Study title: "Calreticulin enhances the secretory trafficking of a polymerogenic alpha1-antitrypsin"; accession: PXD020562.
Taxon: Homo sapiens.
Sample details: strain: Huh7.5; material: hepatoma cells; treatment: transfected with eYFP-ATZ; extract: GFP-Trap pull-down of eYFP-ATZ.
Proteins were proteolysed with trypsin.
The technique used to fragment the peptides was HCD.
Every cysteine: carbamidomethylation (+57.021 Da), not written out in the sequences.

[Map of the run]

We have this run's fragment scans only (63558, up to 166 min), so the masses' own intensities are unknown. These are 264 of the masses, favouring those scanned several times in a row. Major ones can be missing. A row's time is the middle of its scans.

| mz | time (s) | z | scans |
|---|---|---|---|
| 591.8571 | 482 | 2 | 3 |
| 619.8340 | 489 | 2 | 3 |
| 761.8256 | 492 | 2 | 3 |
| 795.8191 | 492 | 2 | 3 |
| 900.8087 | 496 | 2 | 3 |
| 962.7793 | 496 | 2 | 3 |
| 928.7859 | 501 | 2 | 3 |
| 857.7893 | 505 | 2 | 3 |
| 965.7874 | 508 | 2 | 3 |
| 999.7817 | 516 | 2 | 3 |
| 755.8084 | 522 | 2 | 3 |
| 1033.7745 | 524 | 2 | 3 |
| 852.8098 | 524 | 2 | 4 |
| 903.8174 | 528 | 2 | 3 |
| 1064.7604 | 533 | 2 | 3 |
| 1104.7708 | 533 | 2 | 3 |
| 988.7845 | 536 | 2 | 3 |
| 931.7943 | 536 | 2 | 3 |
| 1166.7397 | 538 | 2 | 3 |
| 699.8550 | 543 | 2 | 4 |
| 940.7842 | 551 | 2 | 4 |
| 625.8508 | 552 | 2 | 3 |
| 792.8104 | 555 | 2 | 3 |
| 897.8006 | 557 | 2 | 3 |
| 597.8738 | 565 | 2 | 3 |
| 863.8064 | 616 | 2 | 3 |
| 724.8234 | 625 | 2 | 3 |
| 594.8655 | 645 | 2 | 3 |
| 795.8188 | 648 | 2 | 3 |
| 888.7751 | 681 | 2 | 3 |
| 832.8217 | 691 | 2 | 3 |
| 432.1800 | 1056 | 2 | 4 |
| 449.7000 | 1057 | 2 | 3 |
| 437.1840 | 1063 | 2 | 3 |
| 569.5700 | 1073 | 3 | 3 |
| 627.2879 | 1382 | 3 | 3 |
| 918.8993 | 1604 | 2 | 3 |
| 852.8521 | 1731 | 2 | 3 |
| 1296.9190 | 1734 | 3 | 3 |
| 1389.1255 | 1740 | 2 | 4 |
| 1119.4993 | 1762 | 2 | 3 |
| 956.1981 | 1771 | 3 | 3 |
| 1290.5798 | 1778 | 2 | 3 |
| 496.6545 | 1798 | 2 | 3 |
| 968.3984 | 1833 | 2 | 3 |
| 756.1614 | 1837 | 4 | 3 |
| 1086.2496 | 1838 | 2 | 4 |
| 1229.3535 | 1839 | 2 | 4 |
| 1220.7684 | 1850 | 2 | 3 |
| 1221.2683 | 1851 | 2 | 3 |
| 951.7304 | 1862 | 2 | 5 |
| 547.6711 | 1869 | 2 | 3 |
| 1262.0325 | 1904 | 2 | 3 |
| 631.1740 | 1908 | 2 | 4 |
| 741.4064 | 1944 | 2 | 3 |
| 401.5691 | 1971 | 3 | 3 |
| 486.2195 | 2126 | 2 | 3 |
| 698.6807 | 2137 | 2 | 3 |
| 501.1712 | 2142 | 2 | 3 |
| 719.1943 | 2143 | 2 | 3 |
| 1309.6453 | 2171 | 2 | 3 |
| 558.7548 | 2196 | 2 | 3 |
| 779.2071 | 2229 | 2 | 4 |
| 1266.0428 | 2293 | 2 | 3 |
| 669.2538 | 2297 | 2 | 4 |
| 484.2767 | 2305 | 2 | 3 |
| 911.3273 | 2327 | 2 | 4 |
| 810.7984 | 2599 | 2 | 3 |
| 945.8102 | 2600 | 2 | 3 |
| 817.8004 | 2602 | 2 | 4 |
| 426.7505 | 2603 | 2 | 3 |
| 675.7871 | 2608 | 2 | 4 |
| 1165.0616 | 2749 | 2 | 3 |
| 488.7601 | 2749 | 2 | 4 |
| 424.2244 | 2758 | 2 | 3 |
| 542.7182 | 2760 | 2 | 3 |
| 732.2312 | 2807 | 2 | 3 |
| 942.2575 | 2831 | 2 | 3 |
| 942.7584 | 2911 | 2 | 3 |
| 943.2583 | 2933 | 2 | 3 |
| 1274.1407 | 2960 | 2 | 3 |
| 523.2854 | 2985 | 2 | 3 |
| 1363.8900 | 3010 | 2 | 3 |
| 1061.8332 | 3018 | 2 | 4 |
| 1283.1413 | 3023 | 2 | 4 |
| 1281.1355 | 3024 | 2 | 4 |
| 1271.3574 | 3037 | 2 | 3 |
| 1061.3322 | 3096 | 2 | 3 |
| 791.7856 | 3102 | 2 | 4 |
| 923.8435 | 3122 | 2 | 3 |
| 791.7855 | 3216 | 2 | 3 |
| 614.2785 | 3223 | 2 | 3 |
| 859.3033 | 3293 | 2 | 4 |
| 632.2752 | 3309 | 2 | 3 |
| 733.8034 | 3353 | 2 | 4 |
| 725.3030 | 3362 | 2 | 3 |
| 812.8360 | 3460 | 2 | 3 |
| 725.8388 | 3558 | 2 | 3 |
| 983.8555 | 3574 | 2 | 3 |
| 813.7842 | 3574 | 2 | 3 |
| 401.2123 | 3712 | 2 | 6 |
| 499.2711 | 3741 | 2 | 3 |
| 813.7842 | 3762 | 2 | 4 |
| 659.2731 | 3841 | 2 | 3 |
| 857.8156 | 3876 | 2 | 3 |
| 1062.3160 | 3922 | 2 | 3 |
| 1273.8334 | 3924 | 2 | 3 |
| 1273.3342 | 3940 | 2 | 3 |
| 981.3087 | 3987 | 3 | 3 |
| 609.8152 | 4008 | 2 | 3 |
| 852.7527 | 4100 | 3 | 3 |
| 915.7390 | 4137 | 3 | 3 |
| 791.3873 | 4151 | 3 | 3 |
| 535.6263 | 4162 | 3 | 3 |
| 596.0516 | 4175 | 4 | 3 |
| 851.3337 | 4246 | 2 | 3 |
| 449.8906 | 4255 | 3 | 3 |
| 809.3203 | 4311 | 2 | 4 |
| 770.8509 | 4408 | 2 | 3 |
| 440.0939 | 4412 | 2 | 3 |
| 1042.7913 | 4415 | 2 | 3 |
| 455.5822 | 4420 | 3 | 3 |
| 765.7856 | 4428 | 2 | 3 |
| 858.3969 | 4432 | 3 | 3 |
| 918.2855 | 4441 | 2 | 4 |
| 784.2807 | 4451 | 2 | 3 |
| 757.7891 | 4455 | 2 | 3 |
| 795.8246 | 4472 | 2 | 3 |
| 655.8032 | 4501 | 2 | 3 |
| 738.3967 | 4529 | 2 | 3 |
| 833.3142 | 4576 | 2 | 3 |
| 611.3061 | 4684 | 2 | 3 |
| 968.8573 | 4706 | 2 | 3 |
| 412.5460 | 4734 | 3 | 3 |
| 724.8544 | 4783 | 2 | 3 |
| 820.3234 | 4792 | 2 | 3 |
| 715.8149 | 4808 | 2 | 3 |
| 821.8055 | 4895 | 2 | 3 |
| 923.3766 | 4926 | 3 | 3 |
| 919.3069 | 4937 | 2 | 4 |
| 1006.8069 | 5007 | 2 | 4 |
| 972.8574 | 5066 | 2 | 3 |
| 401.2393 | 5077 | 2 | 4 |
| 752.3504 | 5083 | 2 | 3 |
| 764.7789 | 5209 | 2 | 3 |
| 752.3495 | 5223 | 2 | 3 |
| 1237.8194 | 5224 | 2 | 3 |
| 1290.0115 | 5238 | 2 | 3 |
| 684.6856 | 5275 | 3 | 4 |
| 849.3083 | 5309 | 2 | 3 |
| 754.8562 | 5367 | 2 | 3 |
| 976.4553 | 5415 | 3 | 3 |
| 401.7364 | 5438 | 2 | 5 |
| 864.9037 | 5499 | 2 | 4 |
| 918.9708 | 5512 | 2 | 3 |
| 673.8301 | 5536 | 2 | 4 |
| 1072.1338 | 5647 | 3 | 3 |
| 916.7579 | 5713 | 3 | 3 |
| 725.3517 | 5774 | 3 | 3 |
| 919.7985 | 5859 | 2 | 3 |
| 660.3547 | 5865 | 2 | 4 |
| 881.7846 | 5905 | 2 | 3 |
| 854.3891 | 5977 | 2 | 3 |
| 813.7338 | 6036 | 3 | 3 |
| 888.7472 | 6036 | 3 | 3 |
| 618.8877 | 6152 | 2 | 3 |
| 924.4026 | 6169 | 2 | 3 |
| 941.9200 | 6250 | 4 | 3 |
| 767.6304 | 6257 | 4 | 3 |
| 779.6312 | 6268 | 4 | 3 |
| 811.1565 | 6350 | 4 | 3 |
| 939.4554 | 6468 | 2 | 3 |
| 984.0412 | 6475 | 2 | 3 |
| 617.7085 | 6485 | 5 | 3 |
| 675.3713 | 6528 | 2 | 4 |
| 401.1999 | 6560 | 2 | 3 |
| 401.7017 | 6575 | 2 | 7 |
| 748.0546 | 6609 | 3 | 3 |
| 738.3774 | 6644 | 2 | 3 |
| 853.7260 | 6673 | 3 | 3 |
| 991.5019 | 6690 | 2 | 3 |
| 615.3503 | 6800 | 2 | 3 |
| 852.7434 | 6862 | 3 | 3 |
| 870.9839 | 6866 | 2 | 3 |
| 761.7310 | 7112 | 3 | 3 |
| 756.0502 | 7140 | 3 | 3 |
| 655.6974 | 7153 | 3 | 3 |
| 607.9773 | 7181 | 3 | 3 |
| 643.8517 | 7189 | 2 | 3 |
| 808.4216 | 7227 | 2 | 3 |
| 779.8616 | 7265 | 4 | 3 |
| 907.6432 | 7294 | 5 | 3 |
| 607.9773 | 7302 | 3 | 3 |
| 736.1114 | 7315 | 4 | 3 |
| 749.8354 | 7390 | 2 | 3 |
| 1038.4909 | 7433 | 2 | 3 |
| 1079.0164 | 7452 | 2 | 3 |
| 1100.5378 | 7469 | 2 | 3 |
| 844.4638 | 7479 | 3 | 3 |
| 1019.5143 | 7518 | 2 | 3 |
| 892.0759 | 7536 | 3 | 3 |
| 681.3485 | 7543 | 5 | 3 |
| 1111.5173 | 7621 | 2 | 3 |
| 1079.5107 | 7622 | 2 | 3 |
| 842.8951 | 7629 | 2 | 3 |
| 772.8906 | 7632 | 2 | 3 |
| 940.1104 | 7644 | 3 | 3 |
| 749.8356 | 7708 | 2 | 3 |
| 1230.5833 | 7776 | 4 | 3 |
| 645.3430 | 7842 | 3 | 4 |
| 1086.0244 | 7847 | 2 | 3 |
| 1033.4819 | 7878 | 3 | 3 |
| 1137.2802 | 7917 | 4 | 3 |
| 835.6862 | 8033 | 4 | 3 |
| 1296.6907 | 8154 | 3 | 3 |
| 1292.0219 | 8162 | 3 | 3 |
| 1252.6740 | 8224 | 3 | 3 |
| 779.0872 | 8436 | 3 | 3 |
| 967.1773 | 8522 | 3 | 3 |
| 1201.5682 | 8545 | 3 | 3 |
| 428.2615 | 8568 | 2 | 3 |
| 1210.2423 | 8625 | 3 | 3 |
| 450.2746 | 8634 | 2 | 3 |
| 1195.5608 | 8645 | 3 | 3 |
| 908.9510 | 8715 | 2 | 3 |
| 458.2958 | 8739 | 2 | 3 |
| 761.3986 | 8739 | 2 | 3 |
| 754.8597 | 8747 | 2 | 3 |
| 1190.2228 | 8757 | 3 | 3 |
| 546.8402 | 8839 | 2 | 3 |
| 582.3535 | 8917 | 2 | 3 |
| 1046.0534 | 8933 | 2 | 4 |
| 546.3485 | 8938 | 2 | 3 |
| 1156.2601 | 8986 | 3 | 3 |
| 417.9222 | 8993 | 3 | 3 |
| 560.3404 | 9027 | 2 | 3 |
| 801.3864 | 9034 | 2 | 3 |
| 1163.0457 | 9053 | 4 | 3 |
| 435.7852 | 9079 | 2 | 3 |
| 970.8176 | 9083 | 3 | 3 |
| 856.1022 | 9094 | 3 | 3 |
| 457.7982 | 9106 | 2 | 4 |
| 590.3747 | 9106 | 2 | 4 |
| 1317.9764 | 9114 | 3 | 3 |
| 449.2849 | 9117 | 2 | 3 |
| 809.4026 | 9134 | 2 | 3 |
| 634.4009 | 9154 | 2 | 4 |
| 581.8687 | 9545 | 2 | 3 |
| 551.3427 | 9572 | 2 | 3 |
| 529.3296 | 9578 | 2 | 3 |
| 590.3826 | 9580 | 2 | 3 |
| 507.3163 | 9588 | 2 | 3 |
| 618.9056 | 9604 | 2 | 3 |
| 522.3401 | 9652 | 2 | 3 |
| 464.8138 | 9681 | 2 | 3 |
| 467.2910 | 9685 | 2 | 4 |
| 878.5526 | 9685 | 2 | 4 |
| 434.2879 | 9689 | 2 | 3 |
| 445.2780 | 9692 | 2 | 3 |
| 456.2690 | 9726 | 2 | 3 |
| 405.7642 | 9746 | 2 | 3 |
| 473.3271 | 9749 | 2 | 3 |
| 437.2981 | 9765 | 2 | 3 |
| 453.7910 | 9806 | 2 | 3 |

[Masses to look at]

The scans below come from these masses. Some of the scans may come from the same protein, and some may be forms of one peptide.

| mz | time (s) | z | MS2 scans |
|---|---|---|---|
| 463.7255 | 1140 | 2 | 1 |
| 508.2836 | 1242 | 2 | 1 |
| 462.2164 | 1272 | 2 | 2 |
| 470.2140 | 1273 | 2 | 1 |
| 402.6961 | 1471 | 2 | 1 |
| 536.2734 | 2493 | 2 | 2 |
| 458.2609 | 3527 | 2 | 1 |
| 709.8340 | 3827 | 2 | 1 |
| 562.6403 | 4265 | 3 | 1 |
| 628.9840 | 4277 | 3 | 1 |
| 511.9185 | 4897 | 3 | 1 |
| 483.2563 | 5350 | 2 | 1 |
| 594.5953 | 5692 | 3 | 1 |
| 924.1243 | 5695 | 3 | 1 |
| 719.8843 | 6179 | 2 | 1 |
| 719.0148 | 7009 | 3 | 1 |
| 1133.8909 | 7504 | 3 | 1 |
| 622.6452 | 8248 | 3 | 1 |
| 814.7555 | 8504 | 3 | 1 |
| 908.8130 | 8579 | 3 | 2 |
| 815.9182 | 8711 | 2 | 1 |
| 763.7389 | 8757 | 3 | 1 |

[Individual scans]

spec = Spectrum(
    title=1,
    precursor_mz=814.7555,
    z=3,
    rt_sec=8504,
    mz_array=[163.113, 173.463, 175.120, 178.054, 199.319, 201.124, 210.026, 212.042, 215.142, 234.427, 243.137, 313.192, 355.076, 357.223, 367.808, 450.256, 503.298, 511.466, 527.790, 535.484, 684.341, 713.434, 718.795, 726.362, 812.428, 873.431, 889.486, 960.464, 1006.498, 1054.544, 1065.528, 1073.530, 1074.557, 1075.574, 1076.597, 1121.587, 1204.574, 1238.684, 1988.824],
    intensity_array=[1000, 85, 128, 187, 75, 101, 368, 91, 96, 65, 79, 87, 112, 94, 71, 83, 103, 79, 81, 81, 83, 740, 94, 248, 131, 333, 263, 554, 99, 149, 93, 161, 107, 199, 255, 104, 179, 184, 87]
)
Candidates, best first:
  LAQAGNEKLELAMLSFFEQFR 99%
Protein: Exportin-7 (XPO7, Q9UIA9)
Interpreted peaks:
  175.12 y1
  313.19 b3
  450.26 y3
  527.79 b10^2
  684.34 b7
  726.36 y5
  812.43 b8
  873.43 y6
  960.46 y7
  1054.54 b10
  1065.53 y18^2
  1073.53 y8
  1204.57 y9
  1238.68 b12

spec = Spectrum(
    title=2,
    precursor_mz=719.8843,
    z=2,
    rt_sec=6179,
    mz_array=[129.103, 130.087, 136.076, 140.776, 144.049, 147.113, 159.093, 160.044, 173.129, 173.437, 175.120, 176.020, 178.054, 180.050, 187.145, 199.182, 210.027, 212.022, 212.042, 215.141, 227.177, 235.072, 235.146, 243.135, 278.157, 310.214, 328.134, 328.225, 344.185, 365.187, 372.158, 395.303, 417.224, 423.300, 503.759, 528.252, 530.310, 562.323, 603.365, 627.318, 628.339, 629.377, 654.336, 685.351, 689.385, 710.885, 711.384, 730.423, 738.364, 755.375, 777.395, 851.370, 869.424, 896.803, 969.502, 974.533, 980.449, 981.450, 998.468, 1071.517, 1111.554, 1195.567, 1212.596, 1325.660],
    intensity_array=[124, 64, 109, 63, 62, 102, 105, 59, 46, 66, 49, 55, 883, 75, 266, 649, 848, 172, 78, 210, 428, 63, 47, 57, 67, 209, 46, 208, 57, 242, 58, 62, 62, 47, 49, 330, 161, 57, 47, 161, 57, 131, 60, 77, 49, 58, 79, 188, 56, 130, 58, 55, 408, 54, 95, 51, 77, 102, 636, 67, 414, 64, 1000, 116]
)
Candidates, best first:
  ILTLENQVYSMK 99%
Protein: Golgin subfamily A member 4 (GOLGA4, Q13439)
Interpreted peaks:
  129.10 y1-18
  130.09 y1-17
  136.08 imm. Y
  147.11 y1
  187.15 int LT-28
  199.18 a2
  215.14 int LT
  227.18 b2
  243.14 int LE
  278.16 y2
  310.21 b3-18
  328.23 b3
  344.19 int TLE
  365.19 y3
  423.30 b4-18
  528.25 y4
  627.32 y5
  654.34 y11-18^2
  710.89 precursor-18^2
  711.38 precursor-18^2+i
  755.38 y6
  869.42 y7
  980.45 y8-18
  981.45 y8-17
  998.47 y8
  1111.55 y9
  1195.57 y10-17
  1212.60 y10

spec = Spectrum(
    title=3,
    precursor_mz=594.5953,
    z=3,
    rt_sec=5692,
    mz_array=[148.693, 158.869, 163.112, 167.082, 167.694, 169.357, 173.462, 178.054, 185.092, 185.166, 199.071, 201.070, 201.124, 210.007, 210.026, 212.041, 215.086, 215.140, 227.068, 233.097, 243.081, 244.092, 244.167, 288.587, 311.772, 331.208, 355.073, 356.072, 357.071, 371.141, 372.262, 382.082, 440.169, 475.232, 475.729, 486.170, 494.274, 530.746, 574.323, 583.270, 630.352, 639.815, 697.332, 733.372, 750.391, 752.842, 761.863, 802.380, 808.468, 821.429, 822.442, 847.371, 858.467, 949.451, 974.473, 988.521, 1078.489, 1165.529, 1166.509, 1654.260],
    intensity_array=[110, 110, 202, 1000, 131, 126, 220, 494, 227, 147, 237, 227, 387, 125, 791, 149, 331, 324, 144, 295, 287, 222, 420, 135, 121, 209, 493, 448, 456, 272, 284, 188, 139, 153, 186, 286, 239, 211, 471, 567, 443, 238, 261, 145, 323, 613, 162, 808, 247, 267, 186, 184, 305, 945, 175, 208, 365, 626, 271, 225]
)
Candidates, best first: unidentified

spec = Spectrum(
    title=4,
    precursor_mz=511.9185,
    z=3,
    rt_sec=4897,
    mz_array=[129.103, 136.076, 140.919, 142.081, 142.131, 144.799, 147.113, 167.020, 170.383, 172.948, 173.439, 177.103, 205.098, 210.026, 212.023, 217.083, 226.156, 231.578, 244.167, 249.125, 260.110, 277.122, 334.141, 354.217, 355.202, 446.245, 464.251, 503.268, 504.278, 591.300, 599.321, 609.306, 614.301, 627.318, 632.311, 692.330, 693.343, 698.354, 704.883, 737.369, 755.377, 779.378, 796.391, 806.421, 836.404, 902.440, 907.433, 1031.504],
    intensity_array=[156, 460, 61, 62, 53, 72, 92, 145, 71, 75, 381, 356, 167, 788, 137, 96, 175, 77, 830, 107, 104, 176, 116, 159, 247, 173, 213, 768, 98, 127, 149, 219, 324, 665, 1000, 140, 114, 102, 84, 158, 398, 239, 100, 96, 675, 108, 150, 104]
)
Candidates, best first:
  KTFSYAGFEMQPK 99%
Protein: T-complex protein 1 subunit eta (CCT7, Q99832)
Interpreted peaks:
  129.10 y1-18
  136.08 imm. Y
  147.11 y1
  177.10 int GF-28
  205.10 int GF
  226.16 y2-18
  244.17 y2
  249.13 int TF
  260.11 int MQ
  277.12 int FE
  334.14 int GFE
  354.22 y3-18
  355.20 y3-17
  446.25 b4-18
  464.25 b4
  503.27 y4
  599.32 a5
  609.31 b5-18
  614.30 y5-18
  627.32 b5
  632.31 y5
  698.35 b6
  737.37 b7-18
  755.38 b7
  779.38 y6
  836.40 y7
  902.44 b8
  907.43 y8

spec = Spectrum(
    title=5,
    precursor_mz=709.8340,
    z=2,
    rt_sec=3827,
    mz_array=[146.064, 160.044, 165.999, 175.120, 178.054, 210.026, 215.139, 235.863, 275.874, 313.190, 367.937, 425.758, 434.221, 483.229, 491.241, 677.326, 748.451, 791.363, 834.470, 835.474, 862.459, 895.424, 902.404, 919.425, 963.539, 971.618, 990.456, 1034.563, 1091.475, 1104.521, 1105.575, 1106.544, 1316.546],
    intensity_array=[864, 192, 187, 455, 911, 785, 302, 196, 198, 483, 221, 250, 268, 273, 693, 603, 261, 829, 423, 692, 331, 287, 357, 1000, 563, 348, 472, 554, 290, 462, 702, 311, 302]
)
Candidates, best first:
  LSNNAQNWGMQR 99%
Protein: Bifunctional 3'-phosphoadenosine 5'-phosphosulfate synthase 1 (PAPSS1, O43252)
Interpreted peaks:
  175.12 y1
  434.22 y3
  483.23 b5-17
  491.24 y4
  677.33 y5
  791.36 y6
  902.40 y7-17
  919.43 y7
  990.46 y8
  1104.52 y9

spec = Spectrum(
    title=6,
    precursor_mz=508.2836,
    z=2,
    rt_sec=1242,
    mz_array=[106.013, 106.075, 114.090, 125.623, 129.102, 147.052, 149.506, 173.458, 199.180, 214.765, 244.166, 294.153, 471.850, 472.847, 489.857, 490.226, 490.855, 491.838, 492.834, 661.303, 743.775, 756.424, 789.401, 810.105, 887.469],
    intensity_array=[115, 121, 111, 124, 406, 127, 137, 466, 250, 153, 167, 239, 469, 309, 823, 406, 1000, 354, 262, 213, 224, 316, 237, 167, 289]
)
Candidates, best first:
  KMTGKPEPK 90%
Protein: 5'-nucleotidase domain-containing protein 1 (NT5DC1, Q5TFE4)
Interpreted peaks:
  129.10 y1-18
  244.17 y2
  756.42 y7
  887.47 y8

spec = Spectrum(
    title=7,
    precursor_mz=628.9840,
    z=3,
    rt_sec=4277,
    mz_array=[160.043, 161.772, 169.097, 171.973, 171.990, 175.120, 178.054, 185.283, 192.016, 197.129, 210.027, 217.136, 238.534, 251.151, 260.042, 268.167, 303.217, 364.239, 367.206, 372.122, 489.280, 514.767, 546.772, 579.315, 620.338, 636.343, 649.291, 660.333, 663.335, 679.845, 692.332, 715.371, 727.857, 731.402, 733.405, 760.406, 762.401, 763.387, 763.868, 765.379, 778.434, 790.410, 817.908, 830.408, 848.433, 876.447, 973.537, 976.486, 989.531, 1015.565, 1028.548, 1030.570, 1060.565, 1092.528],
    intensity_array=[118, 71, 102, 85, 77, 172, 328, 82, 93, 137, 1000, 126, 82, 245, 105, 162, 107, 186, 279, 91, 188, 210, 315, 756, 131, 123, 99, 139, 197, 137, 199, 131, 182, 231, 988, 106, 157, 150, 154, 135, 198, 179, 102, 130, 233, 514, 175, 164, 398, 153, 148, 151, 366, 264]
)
Candidates, best first:
  LHLQGQTMQDPFGEKR 99%
Protein: Ubiquitin-conjugating enzyme E2 Z (UBE2Z, Q9H832)
Interpreted peaks:
  175.12 y1
  251.15 b2
  303.22 y2
  364.24 b3
  367.21 y6^2
  489.28 y4
  636.34 y5
  733.41 y6
  760.41 b7-18
  778.43 b7
  817.91 y14^2
  830.41 y7-18
  848.43 y7
  976.49 y8

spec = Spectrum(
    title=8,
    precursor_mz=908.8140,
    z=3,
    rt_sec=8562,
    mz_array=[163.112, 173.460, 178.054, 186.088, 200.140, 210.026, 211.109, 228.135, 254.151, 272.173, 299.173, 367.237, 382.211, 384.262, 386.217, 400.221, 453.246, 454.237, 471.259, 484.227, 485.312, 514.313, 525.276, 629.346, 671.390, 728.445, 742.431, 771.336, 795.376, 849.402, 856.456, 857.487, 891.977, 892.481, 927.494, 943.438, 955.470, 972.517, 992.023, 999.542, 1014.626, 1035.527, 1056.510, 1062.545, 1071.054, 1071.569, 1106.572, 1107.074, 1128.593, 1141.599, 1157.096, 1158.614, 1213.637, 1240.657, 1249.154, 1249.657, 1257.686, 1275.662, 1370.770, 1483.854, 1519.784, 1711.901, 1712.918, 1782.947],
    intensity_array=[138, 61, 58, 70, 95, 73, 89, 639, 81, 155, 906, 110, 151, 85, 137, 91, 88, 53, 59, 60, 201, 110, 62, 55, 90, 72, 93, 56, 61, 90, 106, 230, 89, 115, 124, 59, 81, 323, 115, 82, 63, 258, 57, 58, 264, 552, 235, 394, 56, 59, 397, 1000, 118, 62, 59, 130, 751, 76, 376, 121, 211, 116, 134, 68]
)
Candidates, best first: none found

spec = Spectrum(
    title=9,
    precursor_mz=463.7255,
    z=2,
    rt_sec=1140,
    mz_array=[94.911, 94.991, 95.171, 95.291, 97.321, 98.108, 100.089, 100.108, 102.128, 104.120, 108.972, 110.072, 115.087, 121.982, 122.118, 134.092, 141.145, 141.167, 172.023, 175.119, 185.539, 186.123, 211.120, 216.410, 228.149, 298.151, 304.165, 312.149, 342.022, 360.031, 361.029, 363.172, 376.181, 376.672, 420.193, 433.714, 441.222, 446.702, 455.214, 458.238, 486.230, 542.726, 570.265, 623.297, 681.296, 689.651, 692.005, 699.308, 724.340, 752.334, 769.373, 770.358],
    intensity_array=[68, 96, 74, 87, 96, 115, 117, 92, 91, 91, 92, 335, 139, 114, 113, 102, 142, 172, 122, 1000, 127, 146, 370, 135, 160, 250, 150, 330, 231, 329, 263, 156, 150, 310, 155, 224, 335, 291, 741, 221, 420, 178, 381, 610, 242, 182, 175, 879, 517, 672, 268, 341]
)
Candidates, best first:
  AREEHER 99%
Protein: Hsc70-interacting protein (ST13, P50502)
Interpreted peaks:
  110.07 imm. H
  175.12 y1
  211.12 b2-17
  228.15 b2
  304.17 y2
  312.15 b5^2
  376.67 b6^2
  441.22 y3
  455.21 precursor-17^2
  458.24 a4
  486.23 b4
  570.27 y4
  623.30 b5
  681.30 y5-18
  699.31 y5
  724.34 a6
  752.33 b6

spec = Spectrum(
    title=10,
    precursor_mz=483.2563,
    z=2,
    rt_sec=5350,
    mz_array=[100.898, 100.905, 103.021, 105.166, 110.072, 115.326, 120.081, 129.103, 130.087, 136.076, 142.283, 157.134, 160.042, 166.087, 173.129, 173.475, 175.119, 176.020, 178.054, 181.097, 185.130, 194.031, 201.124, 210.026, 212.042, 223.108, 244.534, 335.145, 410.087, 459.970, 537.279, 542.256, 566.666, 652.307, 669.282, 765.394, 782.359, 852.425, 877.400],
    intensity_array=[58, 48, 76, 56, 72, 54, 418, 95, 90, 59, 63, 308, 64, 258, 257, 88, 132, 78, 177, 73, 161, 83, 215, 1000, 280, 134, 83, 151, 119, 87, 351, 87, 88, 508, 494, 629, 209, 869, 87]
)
Candidates, best first:
  ISLDFNTR 99%
Protein: Diacylglycerol kinase kappa (DGKK, Q5KSL6)
Interpreted peaks:
  120.08 imm. F
  173.13 a2
  175.12 y1
  201.12 b2
  537.28 y4
  652.31 y5
  765.39 y6
  852.43 y7

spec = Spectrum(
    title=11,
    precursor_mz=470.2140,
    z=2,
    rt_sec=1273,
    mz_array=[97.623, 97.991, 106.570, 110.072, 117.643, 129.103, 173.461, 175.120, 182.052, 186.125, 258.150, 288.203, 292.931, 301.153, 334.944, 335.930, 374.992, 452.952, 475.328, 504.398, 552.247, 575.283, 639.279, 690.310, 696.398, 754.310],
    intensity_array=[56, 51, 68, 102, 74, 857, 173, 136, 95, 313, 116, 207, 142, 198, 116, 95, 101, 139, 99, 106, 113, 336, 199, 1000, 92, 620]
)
Candidates, best first:
  GKDSTEM(+15.99)R 99%
Protein: Importin subunit alpha-1 (KPNA2, P52292)
Interpreted peaks:
  175.12 y1
  186.13 b2
  301.15 b3
  552.25 y4
  575.28 y5-64
  639.28 y5
  690.31 y6-64
  754.31 y6

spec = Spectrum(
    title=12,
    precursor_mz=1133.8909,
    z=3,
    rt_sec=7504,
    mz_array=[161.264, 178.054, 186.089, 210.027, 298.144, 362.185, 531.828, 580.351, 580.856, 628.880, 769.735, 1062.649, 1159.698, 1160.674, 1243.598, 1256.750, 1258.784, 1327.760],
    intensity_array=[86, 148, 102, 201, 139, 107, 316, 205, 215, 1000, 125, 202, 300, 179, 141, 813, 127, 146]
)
Candidates, best first:
  TYSLDEFCEEQLQQATQALKQLEDIRNK isolated at M+1 60%
  NAETPEATTQQETDTDLPEAPPPPLEPAVIAR isolated at M+1 15%
Protein: Dynein axonemal heavy chain 14 (DNAH14, Q0VDD8), if the peptide is right
Interpreted peaks (best match):
  628.88 y10^2
  1256.75 y10
  1327.76 y11

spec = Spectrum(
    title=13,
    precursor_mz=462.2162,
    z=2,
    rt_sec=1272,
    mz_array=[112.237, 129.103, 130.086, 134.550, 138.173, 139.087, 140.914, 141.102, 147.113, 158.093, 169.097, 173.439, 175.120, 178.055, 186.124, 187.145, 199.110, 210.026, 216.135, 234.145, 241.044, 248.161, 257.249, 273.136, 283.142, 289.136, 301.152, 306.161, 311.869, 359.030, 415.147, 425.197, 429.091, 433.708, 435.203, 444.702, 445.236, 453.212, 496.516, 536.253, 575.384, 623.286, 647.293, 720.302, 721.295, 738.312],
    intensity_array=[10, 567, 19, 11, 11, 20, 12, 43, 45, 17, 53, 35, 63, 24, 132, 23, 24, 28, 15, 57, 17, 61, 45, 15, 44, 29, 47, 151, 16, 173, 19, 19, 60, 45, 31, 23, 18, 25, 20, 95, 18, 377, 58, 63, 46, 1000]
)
Compared with scan 11, the neutral mass is about 16.00 Da lighter. Recurring here: scan 11's b2, b3 and y1. Shifted by that mass: that scan's y4 to 536.25, y5 to 623.29, y6 to 738.31.
Candidates, best first:
  GKDSTEMR 99%
Protein: Importin subunit alpha-1 (KPNA2, P52292)
Interpreted peaks:
  158.09 y1-17
  169.10 b2-17
  175.12 y1
  186.12 b2
  283.14 b3-18
  289.14 y2-17
  301.15 b3
  306.16 y2
  425.20 y7-17^2
  433.71 y7^2
  435.20 y3
  453.21 precursor-18^2
  536.25 y4
  623.29 y5
  720.30 y6-18
  738.31 y6

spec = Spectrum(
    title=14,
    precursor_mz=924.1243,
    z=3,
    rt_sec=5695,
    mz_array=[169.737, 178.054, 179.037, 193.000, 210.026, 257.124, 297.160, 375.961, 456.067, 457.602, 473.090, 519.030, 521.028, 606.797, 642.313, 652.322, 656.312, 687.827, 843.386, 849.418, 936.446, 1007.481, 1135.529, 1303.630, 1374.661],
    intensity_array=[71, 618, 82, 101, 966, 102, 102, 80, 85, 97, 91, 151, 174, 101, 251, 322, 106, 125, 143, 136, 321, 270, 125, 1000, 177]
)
Candidates, best first:
  ISEEQQQLQQALAPAQASSNSSTPTR 90%
Protein: Golgin subfamily A member 4 (GOLGA4, Q13439)
Interpreted peaks:
  257.12 int QQ
  297.16 int PAQ
  652.32 y13^2
  687.83 y14^2
  843.39 b7
  849.42 y8
  936.45 y9
  1007.48 y10
  1135.53 y11
  1303.63 y13
  1374.66 y14

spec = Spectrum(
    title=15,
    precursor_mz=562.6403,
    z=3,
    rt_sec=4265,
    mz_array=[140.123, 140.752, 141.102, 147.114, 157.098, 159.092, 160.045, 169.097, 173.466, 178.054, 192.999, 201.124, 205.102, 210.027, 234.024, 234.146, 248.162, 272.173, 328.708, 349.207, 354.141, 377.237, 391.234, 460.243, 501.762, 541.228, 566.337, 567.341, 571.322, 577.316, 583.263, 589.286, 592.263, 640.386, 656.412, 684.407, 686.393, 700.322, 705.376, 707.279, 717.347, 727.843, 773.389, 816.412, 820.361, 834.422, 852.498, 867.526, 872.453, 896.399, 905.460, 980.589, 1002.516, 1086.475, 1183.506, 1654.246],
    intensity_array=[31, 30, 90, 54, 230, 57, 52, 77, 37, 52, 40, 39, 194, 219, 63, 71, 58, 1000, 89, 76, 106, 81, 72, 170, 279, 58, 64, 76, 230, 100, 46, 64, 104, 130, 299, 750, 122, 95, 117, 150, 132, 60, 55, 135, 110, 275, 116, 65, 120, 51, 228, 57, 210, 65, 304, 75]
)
Candidates, best first:
  ALRETLPAEQDLTTK 99%
Protein: Proteasome subunit alpha type-1 (PSMA1, P25786)
Interpreted peaks:
  147.11 y1
  248.16 y2
  349.21 y3
  391.23 b7^2
  501.76 y9^2
  541.23 int PAEQD
  571.32 b5
  577.32 y5
  656.41 a6
  684.41 b6
  705.38 y6
  816.41 y7-18
  834.42 y7
  852.50 b8
  905.46 y8
  1002.52 y9

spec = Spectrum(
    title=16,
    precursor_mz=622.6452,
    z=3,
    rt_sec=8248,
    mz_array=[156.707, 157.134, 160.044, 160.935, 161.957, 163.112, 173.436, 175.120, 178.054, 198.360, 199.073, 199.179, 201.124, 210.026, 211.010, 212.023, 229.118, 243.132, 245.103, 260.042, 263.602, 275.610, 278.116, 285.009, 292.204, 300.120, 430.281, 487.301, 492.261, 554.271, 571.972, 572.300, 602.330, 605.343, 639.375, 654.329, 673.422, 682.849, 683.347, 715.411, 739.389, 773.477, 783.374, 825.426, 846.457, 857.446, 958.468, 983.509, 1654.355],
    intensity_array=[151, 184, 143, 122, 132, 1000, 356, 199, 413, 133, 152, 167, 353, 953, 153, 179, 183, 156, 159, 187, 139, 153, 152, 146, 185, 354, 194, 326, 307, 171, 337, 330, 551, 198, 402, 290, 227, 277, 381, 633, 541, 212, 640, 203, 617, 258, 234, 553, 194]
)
Candidates, best first:
  DTTALSFFHMLN(+0.98)GAALR 99%
Protein: Leucine-rich PPR motif-containing protein, mitochondrial (LRPPRC, P42704)
Interpreted peaks:
  175.12 y1
  199.07 b2-18
  300.12 b3-18
  430.28 y4
  487.30 y5
  492.26 y9^2
  602.33 y6
  682.85 y12^2
  683.35 y12^2+i
  715.41 y7
  739.39 y13^2
  825.43 y15^2
  846.46 y8
  983.51 y9

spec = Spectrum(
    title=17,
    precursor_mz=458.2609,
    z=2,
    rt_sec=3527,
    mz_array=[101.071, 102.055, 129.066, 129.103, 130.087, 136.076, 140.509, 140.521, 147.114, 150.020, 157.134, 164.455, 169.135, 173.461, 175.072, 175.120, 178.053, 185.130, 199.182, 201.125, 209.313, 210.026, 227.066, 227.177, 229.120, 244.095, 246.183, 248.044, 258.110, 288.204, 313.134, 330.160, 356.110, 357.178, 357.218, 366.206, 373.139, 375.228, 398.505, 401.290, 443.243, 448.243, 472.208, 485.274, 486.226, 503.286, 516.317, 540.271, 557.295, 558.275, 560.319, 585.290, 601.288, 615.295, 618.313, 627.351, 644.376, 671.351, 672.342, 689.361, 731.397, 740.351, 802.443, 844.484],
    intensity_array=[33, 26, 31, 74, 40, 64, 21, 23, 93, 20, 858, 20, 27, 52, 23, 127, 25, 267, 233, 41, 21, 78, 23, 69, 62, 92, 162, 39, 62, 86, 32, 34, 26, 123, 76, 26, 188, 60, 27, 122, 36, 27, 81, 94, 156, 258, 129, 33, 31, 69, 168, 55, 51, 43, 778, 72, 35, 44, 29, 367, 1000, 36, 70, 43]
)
Candidates, best first:
  ALIDQEVK 99%
Protein: Acyl-protein thioesterase 1 (LYPLA1, O75608)
Interpreted peaks:
  101.07 imm. Q
  102.06 imm. E
  129.10 y1-18
  130.09 y1-17
  147.11 y1
  157.13 a2
  185.13 b2
  199.18 int LI-28
  201.13 int ID-28
  227.18 int LI
  229.12 int ID
  244.10 int DQ
  246.18 y2
  258.11 int QE
  357.18 int IDQ
  357.22 y3-18
  366.21 y6^2
  373.14 int DQE
  375.23 y3
  472.21 int DQEV
  485.27 y4-18
  486.23 int IDQE
  503.29 y4
  601.29 y5-17
  618.31 y5
  731.40 y6
  844.48 y7

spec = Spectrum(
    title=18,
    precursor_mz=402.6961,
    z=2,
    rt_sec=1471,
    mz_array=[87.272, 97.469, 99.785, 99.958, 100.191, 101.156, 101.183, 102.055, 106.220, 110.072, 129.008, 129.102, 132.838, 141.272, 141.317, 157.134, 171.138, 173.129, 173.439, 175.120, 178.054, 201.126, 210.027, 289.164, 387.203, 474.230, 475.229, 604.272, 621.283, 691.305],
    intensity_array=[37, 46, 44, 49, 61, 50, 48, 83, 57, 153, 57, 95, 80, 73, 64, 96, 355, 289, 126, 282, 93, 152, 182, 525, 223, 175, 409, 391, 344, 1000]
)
Candidates, best first:
  LSEADNR 99%
Protein: Translocon-associated protein subunit gamma (SSR3, Q9UNL2)
Interpreted peaks:
  102.06 imm. E
  173.13 a2
  175.12 y1
  201.13 b2
  289.16 y2
  475.23 y4
  604.27 y5
  691.31 y6

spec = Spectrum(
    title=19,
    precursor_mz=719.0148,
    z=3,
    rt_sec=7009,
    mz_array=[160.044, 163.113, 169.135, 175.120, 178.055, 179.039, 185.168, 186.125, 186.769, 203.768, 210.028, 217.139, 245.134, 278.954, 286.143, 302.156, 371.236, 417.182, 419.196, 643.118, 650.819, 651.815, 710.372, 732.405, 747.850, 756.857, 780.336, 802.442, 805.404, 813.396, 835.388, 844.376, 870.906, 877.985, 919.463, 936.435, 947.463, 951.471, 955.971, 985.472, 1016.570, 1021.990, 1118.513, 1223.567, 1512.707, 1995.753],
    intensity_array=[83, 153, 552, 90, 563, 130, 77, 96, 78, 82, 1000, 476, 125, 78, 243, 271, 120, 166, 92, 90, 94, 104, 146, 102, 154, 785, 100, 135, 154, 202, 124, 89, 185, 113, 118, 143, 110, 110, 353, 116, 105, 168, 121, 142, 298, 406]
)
Candidates, best first:
  IMGLDLPDGGHLTHGFMTDK 90%
Protein: Serine hydroxymethyltransferase, cytosolic (SHMT1, P34896)
Interpreted peaks:
  217.14 a2
  245.13 b2
  286.14 int GLD
  302.16 b3
  417.18 int MGLD
  650.82 y12^2
  747.85 y14-18^2
  756.86 y14^2
  813.40 y15^2
  835.39 y7
  870.91 y16^2
  936.44 y8
  947.46 b18^2
  951.47 b10-18
  955.97 y18^2
  1512.71 y14

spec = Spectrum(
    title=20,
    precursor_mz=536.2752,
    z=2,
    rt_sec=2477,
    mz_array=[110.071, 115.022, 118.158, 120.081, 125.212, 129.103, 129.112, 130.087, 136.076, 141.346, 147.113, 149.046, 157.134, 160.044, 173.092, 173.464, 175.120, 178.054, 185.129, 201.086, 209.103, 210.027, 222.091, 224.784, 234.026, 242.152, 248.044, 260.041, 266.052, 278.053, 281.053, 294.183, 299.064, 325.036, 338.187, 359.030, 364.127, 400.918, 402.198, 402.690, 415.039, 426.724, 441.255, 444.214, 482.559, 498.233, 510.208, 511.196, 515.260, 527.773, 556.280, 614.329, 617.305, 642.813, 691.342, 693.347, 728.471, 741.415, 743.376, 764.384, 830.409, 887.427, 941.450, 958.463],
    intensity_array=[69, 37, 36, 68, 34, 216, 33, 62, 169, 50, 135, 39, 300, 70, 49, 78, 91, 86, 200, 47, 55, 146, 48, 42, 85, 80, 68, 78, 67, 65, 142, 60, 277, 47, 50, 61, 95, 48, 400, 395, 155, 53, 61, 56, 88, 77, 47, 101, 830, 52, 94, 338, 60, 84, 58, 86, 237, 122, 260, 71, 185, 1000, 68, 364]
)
Candidates, best first:
  LAGHQETSTK 98%
Protein: DNA polymerase zeta catalytic subunit (REV3L, O60673)
Interpreted peaks:
  110.07 imm. H
  129.10 y1-18
  130.09 y1-17
  147.11 y1
  157.13 a2
  185.13 b2
  242.15 b3
  444.21 y8^2
  527.77 precursor-17^2
  693.35 y6
  830.41 y7
  887.43 y8
  941.45 y9-17
  958.46 y9

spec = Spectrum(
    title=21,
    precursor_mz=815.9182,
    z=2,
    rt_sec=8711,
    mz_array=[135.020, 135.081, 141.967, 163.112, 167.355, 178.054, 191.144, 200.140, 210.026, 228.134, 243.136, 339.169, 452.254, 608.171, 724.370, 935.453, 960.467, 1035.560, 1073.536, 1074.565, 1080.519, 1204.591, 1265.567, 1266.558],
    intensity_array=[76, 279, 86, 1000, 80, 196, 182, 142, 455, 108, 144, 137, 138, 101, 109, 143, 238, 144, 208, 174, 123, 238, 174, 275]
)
Relative to scan 1, the neutral mass is about 811.42 Da lighter. Recurring here: that scan's y7, y8 and y9.
Candidates, best first:
  LELAMLSFFEQFR 90%
Protein: Exportin-7 (XPO7, Q9UIA9)
Interpreted peaks:
  243.14 b2
  960.47 y7
  1073.54 y8
  1204.59 y9

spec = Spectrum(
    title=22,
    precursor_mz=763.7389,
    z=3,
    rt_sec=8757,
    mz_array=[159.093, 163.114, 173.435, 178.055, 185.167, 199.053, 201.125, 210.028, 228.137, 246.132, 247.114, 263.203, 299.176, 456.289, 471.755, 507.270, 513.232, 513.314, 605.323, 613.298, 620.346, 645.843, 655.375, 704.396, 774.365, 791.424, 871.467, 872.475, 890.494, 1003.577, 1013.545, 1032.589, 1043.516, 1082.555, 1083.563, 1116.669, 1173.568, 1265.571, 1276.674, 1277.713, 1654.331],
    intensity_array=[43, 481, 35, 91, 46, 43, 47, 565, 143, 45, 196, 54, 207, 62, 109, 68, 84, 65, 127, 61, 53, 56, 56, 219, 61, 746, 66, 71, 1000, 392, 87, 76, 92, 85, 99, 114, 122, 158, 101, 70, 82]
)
Candidates, best first:
  INALTAASEAACLIVSVDETIK 99%
Protein: T-complex protein 1 subunit eta (CCT7, Q99832)
Interpreted peaks:
  228.14 b2
  299.18 b3
  513.31 b5
  605.32 y5
  655.38 b7
  704.40 y6
  791.42 y7
  871.47 b9
  872.48 y8-18
  890.49 y8
  1003.58 y9
  1013.55 b11
  1116.67 y10
  1173.57 b12
  1276.67 y11

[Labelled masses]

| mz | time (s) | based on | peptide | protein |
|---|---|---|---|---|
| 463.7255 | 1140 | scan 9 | AREEHER | ST13 |
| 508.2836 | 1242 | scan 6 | KMTGKPEPK | NT5DC1 |
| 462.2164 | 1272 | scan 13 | GKDSTEMR | KPNA2 |
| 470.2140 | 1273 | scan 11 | GKDSTEM(+15.99)R | KPNA2 |
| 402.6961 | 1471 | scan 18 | LSEADNR | SSR3 |
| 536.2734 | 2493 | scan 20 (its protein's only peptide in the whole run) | LAGHQETSTK | REV3L (rests on one peptide) |
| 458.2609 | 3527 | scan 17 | ALIDQEVK | LYPLA1 |
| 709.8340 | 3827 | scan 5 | LSNNAQNWGMQR | PAPSS1 |
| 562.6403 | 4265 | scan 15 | ALRETLPAEQDLTTK | PSMA1 |
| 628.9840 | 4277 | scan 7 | LHLQGQTMQDPFGEKR | UBE2Z |
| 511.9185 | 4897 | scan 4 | KTFSYAGFEMQPK | CCT7 |
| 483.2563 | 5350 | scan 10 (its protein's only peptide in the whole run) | ISLDFNTR | DGKK (rests on one peptide) |
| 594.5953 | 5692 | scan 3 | unlabelled | - |
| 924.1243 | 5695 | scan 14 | ISEEQQQLQQALAPAQASSNSSTPTR | GOLGA4 |
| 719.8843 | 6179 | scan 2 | ILTLENQVYSMK | GOLGA4 |
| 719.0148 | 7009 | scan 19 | IMGLDLPDGGHLTHGFMTDK | SHMT1 |
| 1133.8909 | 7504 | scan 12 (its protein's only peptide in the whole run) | TYSLDEFCEEQLQQATQALKQLEDIRNK isolated at M+1 (uncertain) | DNAH14, if the peptide is right (rests on one peptide) |
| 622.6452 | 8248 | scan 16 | DTTALSFFHMLN(+0.98)GAALR | LRPPRC |
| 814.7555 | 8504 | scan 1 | LAQAGNEKLELAMLSFFEQFR | XPO7 |
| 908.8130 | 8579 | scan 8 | unlabelled | - |
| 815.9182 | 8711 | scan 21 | LELAMLSFFEQFR | XPO7 |
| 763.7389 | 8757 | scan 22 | INALTAASEAACLIVSVDETIK | CCT7 |

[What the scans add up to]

- Scans 1 and 21: 2 peptides of Exportin-7 (XPO7, Q9UIA9). These scans cover residues 538-558 of its 1087 residues.
- Scans 2 and 14: 2 peptides of Golgin subfamily A member 4 (GOLGA4, Q13439). These scans cover residues 9-34 and 1587-1598 of its 2230 residues.
- Scans 4 and 22: 2 peptides of T-complex protein 1 subunit eta (CCT7, Q99832). These scans cover residues 218-230 and 500-521 of its 543 residues.